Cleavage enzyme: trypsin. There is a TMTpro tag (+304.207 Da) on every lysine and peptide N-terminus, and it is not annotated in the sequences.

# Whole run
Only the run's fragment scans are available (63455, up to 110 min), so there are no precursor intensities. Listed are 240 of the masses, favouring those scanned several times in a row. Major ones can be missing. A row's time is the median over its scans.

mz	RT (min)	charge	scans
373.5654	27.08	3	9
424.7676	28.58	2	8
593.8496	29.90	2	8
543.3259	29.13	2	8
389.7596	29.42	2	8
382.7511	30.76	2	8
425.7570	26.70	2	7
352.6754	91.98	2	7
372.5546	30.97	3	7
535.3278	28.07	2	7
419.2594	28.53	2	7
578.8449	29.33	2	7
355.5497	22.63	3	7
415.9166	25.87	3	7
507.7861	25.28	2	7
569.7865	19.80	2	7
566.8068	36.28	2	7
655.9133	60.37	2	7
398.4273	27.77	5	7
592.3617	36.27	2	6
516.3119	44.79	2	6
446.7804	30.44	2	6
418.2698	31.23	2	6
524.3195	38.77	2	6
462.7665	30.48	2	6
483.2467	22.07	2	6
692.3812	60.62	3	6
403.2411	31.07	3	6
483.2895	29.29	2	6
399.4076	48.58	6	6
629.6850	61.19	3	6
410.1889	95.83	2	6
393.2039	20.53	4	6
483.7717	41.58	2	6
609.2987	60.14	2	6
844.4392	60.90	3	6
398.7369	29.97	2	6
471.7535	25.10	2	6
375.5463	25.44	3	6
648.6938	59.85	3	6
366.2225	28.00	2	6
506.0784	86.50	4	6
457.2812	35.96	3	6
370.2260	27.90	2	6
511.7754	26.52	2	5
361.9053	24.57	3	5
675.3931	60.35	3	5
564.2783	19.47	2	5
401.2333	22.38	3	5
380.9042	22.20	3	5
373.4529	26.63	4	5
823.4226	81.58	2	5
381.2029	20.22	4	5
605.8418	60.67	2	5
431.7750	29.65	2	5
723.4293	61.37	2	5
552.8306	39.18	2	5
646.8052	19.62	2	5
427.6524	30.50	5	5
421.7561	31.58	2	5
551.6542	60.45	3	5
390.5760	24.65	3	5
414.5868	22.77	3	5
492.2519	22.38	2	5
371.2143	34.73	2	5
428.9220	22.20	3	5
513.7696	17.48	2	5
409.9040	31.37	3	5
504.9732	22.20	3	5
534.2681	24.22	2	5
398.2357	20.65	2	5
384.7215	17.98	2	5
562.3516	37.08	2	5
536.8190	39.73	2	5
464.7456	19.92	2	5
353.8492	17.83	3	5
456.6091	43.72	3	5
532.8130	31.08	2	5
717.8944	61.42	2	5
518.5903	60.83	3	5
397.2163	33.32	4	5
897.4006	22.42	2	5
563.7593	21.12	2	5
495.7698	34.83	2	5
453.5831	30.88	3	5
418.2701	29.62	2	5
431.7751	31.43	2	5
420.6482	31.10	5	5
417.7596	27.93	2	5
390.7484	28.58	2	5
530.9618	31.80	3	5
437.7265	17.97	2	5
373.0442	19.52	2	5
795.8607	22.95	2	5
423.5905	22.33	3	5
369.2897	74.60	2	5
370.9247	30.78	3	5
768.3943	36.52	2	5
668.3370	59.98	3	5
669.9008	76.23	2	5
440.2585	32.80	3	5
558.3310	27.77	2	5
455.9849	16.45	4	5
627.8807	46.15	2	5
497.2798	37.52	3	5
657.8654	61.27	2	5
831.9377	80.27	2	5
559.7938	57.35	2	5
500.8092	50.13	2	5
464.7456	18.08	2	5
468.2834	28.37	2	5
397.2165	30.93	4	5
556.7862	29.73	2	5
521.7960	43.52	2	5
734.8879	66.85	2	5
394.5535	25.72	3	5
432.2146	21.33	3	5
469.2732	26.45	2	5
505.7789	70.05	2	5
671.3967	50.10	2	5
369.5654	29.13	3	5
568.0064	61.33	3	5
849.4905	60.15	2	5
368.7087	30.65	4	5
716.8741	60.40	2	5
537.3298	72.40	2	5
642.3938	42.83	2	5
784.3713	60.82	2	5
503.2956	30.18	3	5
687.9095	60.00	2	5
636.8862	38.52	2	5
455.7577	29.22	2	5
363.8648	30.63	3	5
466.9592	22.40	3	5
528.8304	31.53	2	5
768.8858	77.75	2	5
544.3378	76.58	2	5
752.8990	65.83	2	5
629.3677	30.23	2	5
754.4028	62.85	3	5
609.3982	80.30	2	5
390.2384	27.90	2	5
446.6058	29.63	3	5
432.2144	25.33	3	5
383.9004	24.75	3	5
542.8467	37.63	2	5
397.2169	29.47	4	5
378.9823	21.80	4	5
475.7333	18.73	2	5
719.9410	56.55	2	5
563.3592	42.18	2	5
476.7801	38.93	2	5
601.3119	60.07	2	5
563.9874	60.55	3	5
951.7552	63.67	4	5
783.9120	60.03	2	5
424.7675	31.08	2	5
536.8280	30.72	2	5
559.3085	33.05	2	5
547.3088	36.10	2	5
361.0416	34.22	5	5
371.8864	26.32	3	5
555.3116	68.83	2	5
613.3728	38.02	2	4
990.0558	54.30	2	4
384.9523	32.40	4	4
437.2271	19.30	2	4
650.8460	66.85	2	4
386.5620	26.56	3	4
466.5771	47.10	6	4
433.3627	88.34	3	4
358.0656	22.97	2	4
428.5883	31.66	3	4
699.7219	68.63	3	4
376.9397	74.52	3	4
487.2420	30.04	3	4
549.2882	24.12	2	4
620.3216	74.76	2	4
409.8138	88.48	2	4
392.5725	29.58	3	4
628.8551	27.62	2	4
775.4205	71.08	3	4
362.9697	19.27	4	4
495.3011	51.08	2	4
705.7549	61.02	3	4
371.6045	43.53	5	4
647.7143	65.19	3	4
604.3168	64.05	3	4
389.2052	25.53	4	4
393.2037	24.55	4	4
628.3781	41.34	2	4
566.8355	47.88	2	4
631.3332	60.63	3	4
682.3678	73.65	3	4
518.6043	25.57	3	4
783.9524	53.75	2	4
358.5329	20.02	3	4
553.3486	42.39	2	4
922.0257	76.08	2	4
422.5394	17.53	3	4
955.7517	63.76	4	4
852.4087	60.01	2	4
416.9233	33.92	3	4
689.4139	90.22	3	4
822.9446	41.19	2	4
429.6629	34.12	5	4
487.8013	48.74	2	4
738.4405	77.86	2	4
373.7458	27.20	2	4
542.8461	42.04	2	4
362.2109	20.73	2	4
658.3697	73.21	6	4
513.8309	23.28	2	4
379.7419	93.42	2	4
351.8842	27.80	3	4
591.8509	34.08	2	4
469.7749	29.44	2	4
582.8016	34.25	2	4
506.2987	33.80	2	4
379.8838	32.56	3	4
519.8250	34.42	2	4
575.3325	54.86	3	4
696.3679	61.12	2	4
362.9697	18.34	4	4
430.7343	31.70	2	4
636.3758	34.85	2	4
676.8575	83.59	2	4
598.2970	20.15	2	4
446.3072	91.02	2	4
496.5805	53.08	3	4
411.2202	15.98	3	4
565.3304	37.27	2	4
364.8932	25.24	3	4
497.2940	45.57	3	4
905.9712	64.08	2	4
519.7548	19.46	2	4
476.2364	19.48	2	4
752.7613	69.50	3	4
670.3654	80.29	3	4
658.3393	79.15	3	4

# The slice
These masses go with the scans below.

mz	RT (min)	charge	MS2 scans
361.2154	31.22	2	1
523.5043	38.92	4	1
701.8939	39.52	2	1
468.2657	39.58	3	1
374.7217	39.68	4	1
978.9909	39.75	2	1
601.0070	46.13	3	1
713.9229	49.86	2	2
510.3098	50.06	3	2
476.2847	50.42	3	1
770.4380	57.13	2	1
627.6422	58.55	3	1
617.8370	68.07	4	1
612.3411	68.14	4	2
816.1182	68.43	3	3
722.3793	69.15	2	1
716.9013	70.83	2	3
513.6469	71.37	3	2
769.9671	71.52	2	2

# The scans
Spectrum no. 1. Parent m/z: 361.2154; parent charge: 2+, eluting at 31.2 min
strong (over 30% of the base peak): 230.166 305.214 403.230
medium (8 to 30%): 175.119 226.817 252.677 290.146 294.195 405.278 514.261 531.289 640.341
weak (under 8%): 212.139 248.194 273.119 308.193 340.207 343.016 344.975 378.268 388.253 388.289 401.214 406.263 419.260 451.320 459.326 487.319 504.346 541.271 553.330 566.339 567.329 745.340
ID: no confident match

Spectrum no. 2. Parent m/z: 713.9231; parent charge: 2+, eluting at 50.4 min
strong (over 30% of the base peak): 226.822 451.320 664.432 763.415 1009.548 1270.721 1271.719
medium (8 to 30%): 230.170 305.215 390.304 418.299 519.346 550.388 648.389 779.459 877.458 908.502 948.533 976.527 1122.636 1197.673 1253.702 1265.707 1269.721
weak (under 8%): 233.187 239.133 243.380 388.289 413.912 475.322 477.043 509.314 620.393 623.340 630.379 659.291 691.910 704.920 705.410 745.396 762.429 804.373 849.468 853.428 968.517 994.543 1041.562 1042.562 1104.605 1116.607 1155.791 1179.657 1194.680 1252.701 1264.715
ID: LTEDNVK, 99%
What each peak is: 305.215 tag ion, 390.304 a1, 418.299 b1, 451.320 y1, 519.346 b2, 550.388 y2, 620.393 a3, 630.379 b3-H2O, 648.389 b3, 664.432 y3, 704.920 prec-H2O++, 705.410 prec-NH3++, 762.429 y4-NH3, 763.415 b4, 779.459 y4, 849.468 a5, 877.458 b5, 908.502 y5, 948.533 a6, 976.527 b6, 1009.548 y6

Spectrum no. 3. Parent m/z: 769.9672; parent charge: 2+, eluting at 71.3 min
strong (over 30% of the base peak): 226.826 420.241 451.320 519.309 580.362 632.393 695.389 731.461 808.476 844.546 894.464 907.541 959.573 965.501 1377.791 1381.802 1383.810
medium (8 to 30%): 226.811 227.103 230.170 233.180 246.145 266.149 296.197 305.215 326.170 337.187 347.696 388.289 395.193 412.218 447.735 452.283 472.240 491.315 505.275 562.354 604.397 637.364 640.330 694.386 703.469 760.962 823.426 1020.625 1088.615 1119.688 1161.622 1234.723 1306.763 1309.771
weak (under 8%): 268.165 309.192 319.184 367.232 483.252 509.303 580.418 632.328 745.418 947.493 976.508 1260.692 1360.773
ID: DVLVLDEK, 99%
What each peak is: 305.215 tag ion, 420.241 b1, 451.320 y1, 491.315 a2, 519.309 b2, 562.354 y2-H2O, 580.362 y2, 604.397 a3, 632.393 b3, 695.389 y3, 703.469 a4, 731.461 b4, 760.962 prec-H2O++, 808.476 y4, 844.546 b5, 907.541 y5, 959.573 b6, 1020.625 y6, 1088.615 b7, 1119.688 y7

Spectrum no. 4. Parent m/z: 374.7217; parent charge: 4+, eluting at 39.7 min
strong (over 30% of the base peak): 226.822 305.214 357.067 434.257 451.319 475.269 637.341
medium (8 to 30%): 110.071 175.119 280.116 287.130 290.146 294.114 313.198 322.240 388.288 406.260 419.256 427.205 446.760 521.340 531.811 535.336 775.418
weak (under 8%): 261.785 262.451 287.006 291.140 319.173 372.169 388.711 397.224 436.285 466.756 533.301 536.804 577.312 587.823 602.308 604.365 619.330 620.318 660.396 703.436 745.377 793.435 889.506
ID: EIGVRPLHDR, 99%
What each peak is: 110.071 imm. H, 175.119 y1, 290.146 y2, 305.214 tag ion, 313.198 int(GVR), 319.173 y5++, 388.711 y6-NH3++, 397.224 y6++, 406.260 a1, 427.205 y3, 434.257 b1, 446.760 y7++, 466.756 y8-NH3++, 475.269 y8++, 531.811 y9++, 535.336 b7++, 604.365 b3, 619.330 y5-H2O, 620.318 y5-NH3, 637.341 y5, 703.436 b4, 793.435 y6

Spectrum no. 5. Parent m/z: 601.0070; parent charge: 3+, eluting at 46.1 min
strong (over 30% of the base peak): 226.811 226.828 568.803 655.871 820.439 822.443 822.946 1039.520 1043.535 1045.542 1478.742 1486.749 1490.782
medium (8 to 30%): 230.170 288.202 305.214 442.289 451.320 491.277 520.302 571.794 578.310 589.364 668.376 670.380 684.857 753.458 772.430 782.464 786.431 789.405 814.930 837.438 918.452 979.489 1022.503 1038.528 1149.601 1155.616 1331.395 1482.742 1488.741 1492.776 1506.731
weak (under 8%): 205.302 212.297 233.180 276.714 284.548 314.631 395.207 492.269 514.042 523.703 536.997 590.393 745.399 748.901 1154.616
ID: ADSPNEIYRK, 75%
What each peak is: 305.214 tag ion, 442.289 y4++, 451.320 y1, 491.277 b2, 578.310 b3, 590.393 y2-NH3, 655.871 y8++, 753.458 y3-NH3, 789.405 b5, 918.452 b6

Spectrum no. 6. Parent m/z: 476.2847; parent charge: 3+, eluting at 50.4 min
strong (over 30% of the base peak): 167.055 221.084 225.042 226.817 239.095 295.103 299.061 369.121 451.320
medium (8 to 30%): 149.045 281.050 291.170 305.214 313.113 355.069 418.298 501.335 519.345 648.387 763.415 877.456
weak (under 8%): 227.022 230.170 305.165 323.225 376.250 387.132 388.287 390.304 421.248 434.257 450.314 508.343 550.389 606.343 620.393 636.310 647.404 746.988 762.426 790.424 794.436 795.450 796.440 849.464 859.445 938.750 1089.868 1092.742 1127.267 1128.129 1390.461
The same neutral mass as scan 2, at another charge and at about the same time. The peaks in common include that scan's b1, b2, b3, b4, b5, y1 and y2.
ID: LTEDNVK, 99%
What each peak is: 305.214 tag ion, 390.304 a1, 418.298 b1, 451.320 y1, 501.335 b2-H2O, 519.345 b2, 550.389 y2, 620.393 a3, 647.404 y3-NH3, 648.387 b3, 762.426 y4-NH3, 763.415 b4, 849.464 a5, 859.445 b5-H2O, 877.456 b5

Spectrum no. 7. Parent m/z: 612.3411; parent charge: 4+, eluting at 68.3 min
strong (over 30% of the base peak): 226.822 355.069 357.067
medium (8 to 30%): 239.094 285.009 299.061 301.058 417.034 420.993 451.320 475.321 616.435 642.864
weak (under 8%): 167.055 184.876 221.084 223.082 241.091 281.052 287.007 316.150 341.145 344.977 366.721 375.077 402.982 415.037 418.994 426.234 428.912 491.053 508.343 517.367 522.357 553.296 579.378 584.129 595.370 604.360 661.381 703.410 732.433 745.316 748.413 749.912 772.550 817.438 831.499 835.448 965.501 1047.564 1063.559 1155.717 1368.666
ID: GIEGSSLDVPENIVHSGK, 99%
What each peak is: 366.721 y4++, 428.912 y9+++, 451.320 y1, 475.321 b2, 508.343 y2, 595.370 y3, 604.360 b3, 642.864 y9++, 661.381 b4, 732.433 y4, 748.413 b5, 749.912 y11++, 817.438 b6-H2O, 831.499 y5, 835.448 b6, 1063.559 b8

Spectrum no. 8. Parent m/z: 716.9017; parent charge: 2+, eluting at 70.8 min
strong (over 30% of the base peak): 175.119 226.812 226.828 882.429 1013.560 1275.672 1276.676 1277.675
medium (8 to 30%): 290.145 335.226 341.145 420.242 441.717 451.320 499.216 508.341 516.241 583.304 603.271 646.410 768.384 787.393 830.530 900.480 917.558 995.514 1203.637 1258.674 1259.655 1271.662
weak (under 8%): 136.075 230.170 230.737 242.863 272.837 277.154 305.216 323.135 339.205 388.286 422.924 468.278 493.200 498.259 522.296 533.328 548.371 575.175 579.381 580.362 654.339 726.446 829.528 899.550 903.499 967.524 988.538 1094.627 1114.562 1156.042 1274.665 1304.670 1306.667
ID: DLLALSPEDR, 99%
What each peak is: 175.119 y1, 290.145 y2, 305.216 tag ion, 420.242 b1, 499.216 y4-NH3, 516.241 y4, 533.328 b2, 603.271 y5, 646.410 b3, 787.393 y7, 830.530 b5, 899.550 b6-H2O, 900.480 y8, 917.558 b6, 1013.560 y9, 1258.674 b9

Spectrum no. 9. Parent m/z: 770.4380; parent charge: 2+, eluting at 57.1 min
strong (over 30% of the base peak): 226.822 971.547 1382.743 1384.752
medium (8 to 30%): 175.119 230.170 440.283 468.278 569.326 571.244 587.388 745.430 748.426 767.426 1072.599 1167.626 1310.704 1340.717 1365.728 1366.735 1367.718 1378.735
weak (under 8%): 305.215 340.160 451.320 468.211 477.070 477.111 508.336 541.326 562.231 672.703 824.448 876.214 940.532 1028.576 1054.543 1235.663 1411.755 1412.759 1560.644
ID: YTPTGETIVVR, 99%
What each peak is: 175.119 y1, 305.215 tag ion, 440.283 a1, 468.278 b1, 541.326 a2, 569.326 b2, 587.388 y5, 767.426 b4, 824.448 b5, 971.547 y9, 1054.543 b7, 1072.599 y10, 1167.626 b8

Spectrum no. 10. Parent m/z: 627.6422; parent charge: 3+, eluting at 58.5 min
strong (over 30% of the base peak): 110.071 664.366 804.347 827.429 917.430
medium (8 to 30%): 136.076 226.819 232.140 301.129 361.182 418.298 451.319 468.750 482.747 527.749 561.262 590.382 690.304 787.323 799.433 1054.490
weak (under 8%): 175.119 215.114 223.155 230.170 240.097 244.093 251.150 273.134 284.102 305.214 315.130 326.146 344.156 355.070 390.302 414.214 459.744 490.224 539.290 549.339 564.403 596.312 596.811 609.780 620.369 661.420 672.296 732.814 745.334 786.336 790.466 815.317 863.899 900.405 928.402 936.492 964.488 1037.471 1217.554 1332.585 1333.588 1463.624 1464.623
ID: LMDYHLNEAEEGR, 99%
What each peak is: 110.071 imm. H, 136.076 imm. Y, 175.119 y1, 215.114 y2-NH3, 223.155 int(HL-CO), 232.140 y2, 244.093 int(NE), 251.150 int(HL), 273.134 int(YH-CO), 301.129 int(YH), 305.214 tag ion, 315.130 int(NEA), 344.156 y3-NH3, 361.182 y3, 390.302 a1, 414.214 int(YHL), 418.298 b1, 482.747 b5++, 490.224 y4, 527.749 y9++, 539.290 b6++, 549.339 b2, 561.262 y5, 596.312 b7++, 596.811 b7++ iso1, 664.366 b3, 672.296 y6-H2O, 690.304 y6, 786.336 y7-H2O, 787.323 y7-NH3, 799.433 a4, 804.347 y7, 827.429 b4, 900.405 y8-NH3, 917.430 y8, 936.492 a5, 964.488 b5, 1037.471 y9-NH3, 1054.490 y9, 1217.554 y10, 1332.585 y11, 1333.588 y11 iso1, 1463.624 y12, 1464.623 y12 iso1

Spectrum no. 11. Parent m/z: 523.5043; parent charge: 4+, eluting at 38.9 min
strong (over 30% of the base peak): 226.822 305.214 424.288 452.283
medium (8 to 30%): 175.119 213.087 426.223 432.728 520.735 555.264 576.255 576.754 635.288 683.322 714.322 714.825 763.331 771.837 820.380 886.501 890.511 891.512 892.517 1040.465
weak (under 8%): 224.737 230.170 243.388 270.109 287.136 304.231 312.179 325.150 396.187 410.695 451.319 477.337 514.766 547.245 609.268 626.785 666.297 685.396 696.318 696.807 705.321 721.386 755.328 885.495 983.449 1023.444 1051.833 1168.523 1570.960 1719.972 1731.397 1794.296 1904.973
ID: FPN(+0.98)GTTQGYHQENHR, 98%
What each peak is: 175.119 y1, 213.087 int(PN(+0.98)), 270.109 int(PN(+0.98)G), 287.136 int(TQG), 305.214 tag ion, 312.179 y2, 410.695 y6++, 424.288 a1, 426.223 y3, 452.283 b1, 520.735 y8++, 547.245 y14+++, 555.264 y4, 576.255 y9-NH3++, 576.754 y9-NH3++ iso1, 626.785 y10-NH3++, 635.288 y10++, 666.297 y5-NH3, 683.322 y5, 705.321 y12-H2O++, 714.322 y12++, 714.825 y12++ iso1, 721.386 b4, 763.331 y13-NH3++, 771.837 y13++, 820.380 y6, 983.449 y7, 1023.444 y8-NH3, 1040.465 y8, 1168.523 y9

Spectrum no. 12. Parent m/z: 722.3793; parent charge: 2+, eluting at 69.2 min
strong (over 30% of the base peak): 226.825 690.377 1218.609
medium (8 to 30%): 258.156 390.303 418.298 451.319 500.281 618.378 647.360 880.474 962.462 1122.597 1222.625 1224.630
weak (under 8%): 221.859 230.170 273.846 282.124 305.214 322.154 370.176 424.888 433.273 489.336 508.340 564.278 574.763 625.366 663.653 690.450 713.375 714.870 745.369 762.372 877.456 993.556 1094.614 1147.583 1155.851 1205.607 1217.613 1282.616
ID: IAEFDLEM(+15.99)R, 99%
What each peak is: 258.156 y2-CH4SO, 305.214 tag ion, 322.154 y2, 390.303 a1, 418.298 b1, 489.336 b2, 500.281 y4-CH4SO, 564.278 y4, 618.378 b3, 690.377 prec-CH4SO++, 713.375 prec-H2O++, 762.372 y6-CH4SO, 880.474 b5, 962.462 y8-CH4SO, 993.556 b6, 1122.597 b7

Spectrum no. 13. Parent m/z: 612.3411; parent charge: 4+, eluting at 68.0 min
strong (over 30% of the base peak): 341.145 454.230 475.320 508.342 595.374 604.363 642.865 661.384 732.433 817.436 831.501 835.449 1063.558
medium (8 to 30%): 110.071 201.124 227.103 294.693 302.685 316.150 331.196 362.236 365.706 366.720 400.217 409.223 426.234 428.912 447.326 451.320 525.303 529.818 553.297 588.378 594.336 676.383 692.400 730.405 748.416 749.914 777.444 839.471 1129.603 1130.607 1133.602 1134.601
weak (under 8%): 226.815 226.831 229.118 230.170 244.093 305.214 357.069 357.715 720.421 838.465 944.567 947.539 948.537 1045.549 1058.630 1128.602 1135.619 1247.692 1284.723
Same precursor as scan 7 and at about the same time. Recurring here: scan 7's y2, y3, y4, y4++, y5, y9++, y9+++ and y11++.
ID: GIEGSSLDVPENIVHSGK, 99%
What each peak is: 110.071 imm. H, 201.124 int(SL), 227.103 int(PE), 229.118 int(LD), 244.093 int(EN), 305.214 tag ion, 316.150 int(SLD), 341.145 int(PEN), 357.715 y4-H2O++, 362.236 b1, 366.720 y4++, 428.912 y9+++, 447.326 a2, 451.320 y1, 454.230 int(PENI), 475.320 b2, 508.342 y2, 529.818 y7++, 553.297 int(PENIV), 594.336 y8++, 595.374 y3, 604.363 b3, 642.865 y9++, 661.384 b4, 692.400 y10++, 720.421 a5, 730.405 b5-H2O, 732.433 y4, 748.416 b5, 749.914 y11++, 817.436 b6-H2O, 831.501 y5, 835.449 b6, 948.537 b7, 1045.549 b8-H2O, 1058.630 y7, 1063.558 b8, 1284.723 y9

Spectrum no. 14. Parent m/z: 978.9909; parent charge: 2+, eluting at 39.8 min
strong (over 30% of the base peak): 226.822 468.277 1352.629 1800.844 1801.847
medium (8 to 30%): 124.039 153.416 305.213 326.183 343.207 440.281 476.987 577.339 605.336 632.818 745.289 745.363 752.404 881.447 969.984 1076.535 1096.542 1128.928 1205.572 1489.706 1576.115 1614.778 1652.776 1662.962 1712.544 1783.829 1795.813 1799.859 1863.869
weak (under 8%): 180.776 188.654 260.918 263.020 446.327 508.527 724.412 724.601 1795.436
ID: YHFEQSSTTTQPAR, 90%
What each peak is: 305.213 tag ion, 326.183 y3-NH3, 343.207 y3, 440.281 a1, 468.277 b1, 577.339 a2, 605.336 b2, 724.412 a3, 745.363 y13++, 752.404 b3, 881.447 b4, 969.984 prec-H2O++, 1076.535 y10, 1096.542 b6, 1205.572 y11, 1352.629 y12, 1489.706 y13, 1614.778 b11

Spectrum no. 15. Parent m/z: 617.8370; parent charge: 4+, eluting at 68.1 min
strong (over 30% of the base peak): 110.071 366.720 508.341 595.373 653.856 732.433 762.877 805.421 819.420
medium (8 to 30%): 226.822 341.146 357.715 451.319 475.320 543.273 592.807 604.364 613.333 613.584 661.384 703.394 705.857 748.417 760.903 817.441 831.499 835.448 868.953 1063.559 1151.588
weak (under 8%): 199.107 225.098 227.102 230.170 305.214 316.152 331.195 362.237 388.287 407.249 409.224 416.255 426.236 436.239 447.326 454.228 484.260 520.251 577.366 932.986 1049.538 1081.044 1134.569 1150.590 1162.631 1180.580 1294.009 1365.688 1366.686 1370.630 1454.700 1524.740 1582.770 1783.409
Against scan 7, the neutral mass is about 21.98 Da heavier. The peaks in common include scan 7's b6, b8, y1, y2, y3, y4, y4++ and y5. Moved by the same mass, divided by the ion's charge: that scan's y9++ to 653.856, y9+++ to 436.239, y11++ to 760.903.
ID: GIEGSSLDVPENIVHSGK with a sodium ion in place of a proton (+21.982 Da) (unlocalised), 90%
What each peak is: 110.071 imm. H, 225.098 int(HS), 305.214 tag ion, 316.152 int(SLD), 357.715 y4-H2O++, 362.237 b1, 366.720 y4++, 407.249 y5-H2O++, 416.255 y5++, 436.239 y9+++, 447.326 a2, 451.319 y1, 475.320 b2, 508.341 y2, 577.366 y3-H2O, 595.373 y3, 604.364 b3, 613.333 prec-H2O++++, 613.584 prec-NH3++++, 653.856 y9++, 661.384 b4, 703.394 y10++, 732.433 y4, 748.417 b5, 760.903 y11++, 817.441 y12++, 831.499 y5, 835.448 b6, 932.986 y15++, 1063.559 b8, 1162.631 b9, 1524.740 b12

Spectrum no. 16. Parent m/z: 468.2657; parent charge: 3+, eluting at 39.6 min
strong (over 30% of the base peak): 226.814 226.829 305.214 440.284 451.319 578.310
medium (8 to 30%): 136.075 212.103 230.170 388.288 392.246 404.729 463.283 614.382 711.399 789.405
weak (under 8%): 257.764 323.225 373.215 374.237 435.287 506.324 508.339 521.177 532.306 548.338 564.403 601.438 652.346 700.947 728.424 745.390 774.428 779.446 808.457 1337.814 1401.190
ID: SADPNYK, 99%
What each peak is: 136.075 imm. Y, 212.103 int(PN), 305.214 tag ion, 392.246 b1, 404.729 y4-NH3++, 435.287 a2, 451.319 y1, 463.283 b2, 578.310 b3, 614.382 y2, 711.399 y3-NH3, 728.424 y3, 789.405 b5, 808.457 y4-NH3

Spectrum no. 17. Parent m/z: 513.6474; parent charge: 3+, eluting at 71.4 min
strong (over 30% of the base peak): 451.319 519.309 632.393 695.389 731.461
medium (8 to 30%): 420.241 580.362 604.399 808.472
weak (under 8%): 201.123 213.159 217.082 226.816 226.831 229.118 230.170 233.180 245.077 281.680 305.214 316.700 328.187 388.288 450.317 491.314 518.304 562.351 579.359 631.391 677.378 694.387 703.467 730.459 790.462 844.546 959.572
Same neutral mass as scan 3, in a different charge state and at about the same time. Recurring here: scan 3's b3, b4, b5, b6, y1, y2, y3 and y4.
ID: DVLVLDEK, 99%
What each peak is: 201.123 int(LD-CO), 213.159 int(VL), 217.082 int(DE-CO), 229.118 int(LD), 245.077 int(DE), 281.680 y2-H2O++, 305.214 tag ion, 328.187 int(VLD), 420.241 b1, 451.319 y1, 491.314 a2, 519.309 b2, 562.351 y2-H2O, 580.362 y2, 604.399 a3, 632.393 b3, 677.378 y3-H2O, 695.389 y3, 703.467 a4, 731.461 b4, 790.462 y4-H2O, 808.472 y4, 844.546 b5, 959.572 b6

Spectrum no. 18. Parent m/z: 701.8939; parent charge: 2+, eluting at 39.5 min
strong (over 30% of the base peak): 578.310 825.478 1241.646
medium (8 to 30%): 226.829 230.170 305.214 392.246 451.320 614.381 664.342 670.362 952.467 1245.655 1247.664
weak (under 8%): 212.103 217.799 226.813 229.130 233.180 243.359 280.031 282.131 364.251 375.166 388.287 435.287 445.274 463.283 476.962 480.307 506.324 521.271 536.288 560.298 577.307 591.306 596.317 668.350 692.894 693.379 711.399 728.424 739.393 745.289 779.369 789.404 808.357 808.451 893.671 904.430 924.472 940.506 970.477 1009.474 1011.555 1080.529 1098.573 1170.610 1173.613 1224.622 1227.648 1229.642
The same neutral mass as scan 16, at another charge and at about the same time. The peaks in common include that scan's b1, b2, b3, b5, y1, y2 and y3.
ID: SADPNYK, 99%
What each peak is: 212.103 int(PN), 305.214 tag ion, 364.251 a1, 375.166 int(PNY), 392.246 b1, 435.287 a2, 445.274 b2-H2O, 451.320 y1, 463.283 b2, 560.298 b3-H2O, 578.310 b3, 614.381 y2, 692.894 prec-H2O++, 693.379 prec-NH3++, 711.399 y3-NH3, 728.424 y3, 789.404 b5, 808.451 y4-NH3, 825.478 y4, 924.472 a6, 940.506 y5, 952.467 b6

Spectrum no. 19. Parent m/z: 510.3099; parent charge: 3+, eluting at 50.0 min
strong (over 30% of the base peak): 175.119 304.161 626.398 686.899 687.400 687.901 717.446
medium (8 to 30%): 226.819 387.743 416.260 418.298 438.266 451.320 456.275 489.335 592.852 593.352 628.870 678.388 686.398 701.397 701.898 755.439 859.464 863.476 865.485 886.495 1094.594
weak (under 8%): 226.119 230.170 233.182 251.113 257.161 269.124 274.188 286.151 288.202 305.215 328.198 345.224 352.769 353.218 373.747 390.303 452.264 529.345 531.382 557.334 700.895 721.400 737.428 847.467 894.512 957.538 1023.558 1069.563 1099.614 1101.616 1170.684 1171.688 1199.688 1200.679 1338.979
ID: LAEREPIAAVR, 99%
What each peak is: 175.119 y1, 257.161 y2-NH3, 274.188 y2, 305.215 tag ion, 328.198 y3-NH3, 345.224 y3, 353.218 int(PIAA), 387.743 b4++, 390.303 a1, 416.260 y4, 418.298 b1, 452.264 b5++, 456.275 y8++, 489.335 b2, 529.345 y5, 557.334 b7++, 592.852 b8++, 593.352 b8++ iso1, 626.398 y6, 737.428 y7-H2O, 755.439 y7, 886.495 b5-NH3, 894.512 y8-NH3, 1023.558 y9-NH3, 1094.594 y10-NH3

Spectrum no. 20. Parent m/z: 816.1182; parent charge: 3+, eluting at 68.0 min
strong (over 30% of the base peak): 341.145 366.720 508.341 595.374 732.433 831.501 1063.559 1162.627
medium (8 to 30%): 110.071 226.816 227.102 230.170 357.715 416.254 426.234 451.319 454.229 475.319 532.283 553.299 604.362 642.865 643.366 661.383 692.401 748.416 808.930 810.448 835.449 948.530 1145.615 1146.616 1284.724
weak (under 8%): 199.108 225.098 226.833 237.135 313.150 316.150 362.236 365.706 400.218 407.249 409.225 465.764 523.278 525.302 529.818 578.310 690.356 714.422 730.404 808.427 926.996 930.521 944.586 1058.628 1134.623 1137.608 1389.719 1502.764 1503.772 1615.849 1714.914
Same neutral mass as scan 7, at another charge and at about the same time. Shared peaks include that scan's b8, y1, y2, y3, y4, y4++, y5 and y9++.
ID: GIEGSSLDVPENIVHSGK, 99%
What each peak is: 110.071 imm. H, 199.108 int(PE-CO), 225.098 int(HS), 227.102 int(PE), 237.135 int(VH), 316.150 int(SLD), 341.145 int(PEN), 357.715 y4-H2O++, 362.236 b1, 366.720 y4++, 407.249 y5-H2O++, 416.254 y5++, 451.319 y1, 454.229 int(PENI), 475.319 b2, 508.341 y2, 529.818 y7++, 553.299 int(PENIV), 595.374 y3, 604.362 b3, 642.865 y9++, 643.366 y9++ iso1, 661.383 b4, 690.356 int(PENIVH), 692.401 y10++, 714.422 y4-H2O, 730.404 b5-H2O, 732.433 y4, 748.416 b5, 810.448 prec-NH3+++, 831.501 y5, 835.449 b6, 930.521 b7-H2O, 944.586 y6, 948.530 b7, 1058.628 y7, 1063.559 b8, 1162.627 b9, 1284.724 y9, 1502.764 b12, 1503.772 b12 iso1, 1615.849 b13, 1714.914 b14

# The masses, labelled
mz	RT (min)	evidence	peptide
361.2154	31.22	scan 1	unassigned
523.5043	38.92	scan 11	FPN(+0.98)GTTQGYHQENHR
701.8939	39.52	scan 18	SADPNYK
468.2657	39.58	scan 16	SADPNYK
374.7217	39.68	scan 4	EIGVRPLHDR
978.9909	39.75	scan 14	YHFEQSSTTTQPAR
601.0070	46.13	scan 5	ADSPNEIYRK (uncertain)
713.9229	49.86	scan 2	LTEDNVK
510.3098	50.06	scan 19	LAEREPIAAVR
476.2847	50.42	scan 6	LTEDNVK
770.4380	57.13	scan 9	YTPTGETIVVR
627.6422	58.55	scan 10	LMDYHLNEAEEGR
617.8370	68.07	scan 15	GIEGSSLDVPENIVHSGK + a sodium ion in place of a proton (+21.982 Da) (site open)
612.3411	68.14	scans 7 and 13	GIEGSSLDVPENIVHSGK
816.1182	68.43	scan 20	GIEGSSLDVPENIVHSGK
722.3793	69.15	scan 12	IAEFDLEM(+15.99)R
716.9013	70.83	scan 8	DLLALSPEDR
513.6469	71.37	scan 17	DVLVLDEK
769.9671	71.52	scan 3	DVLVLDEK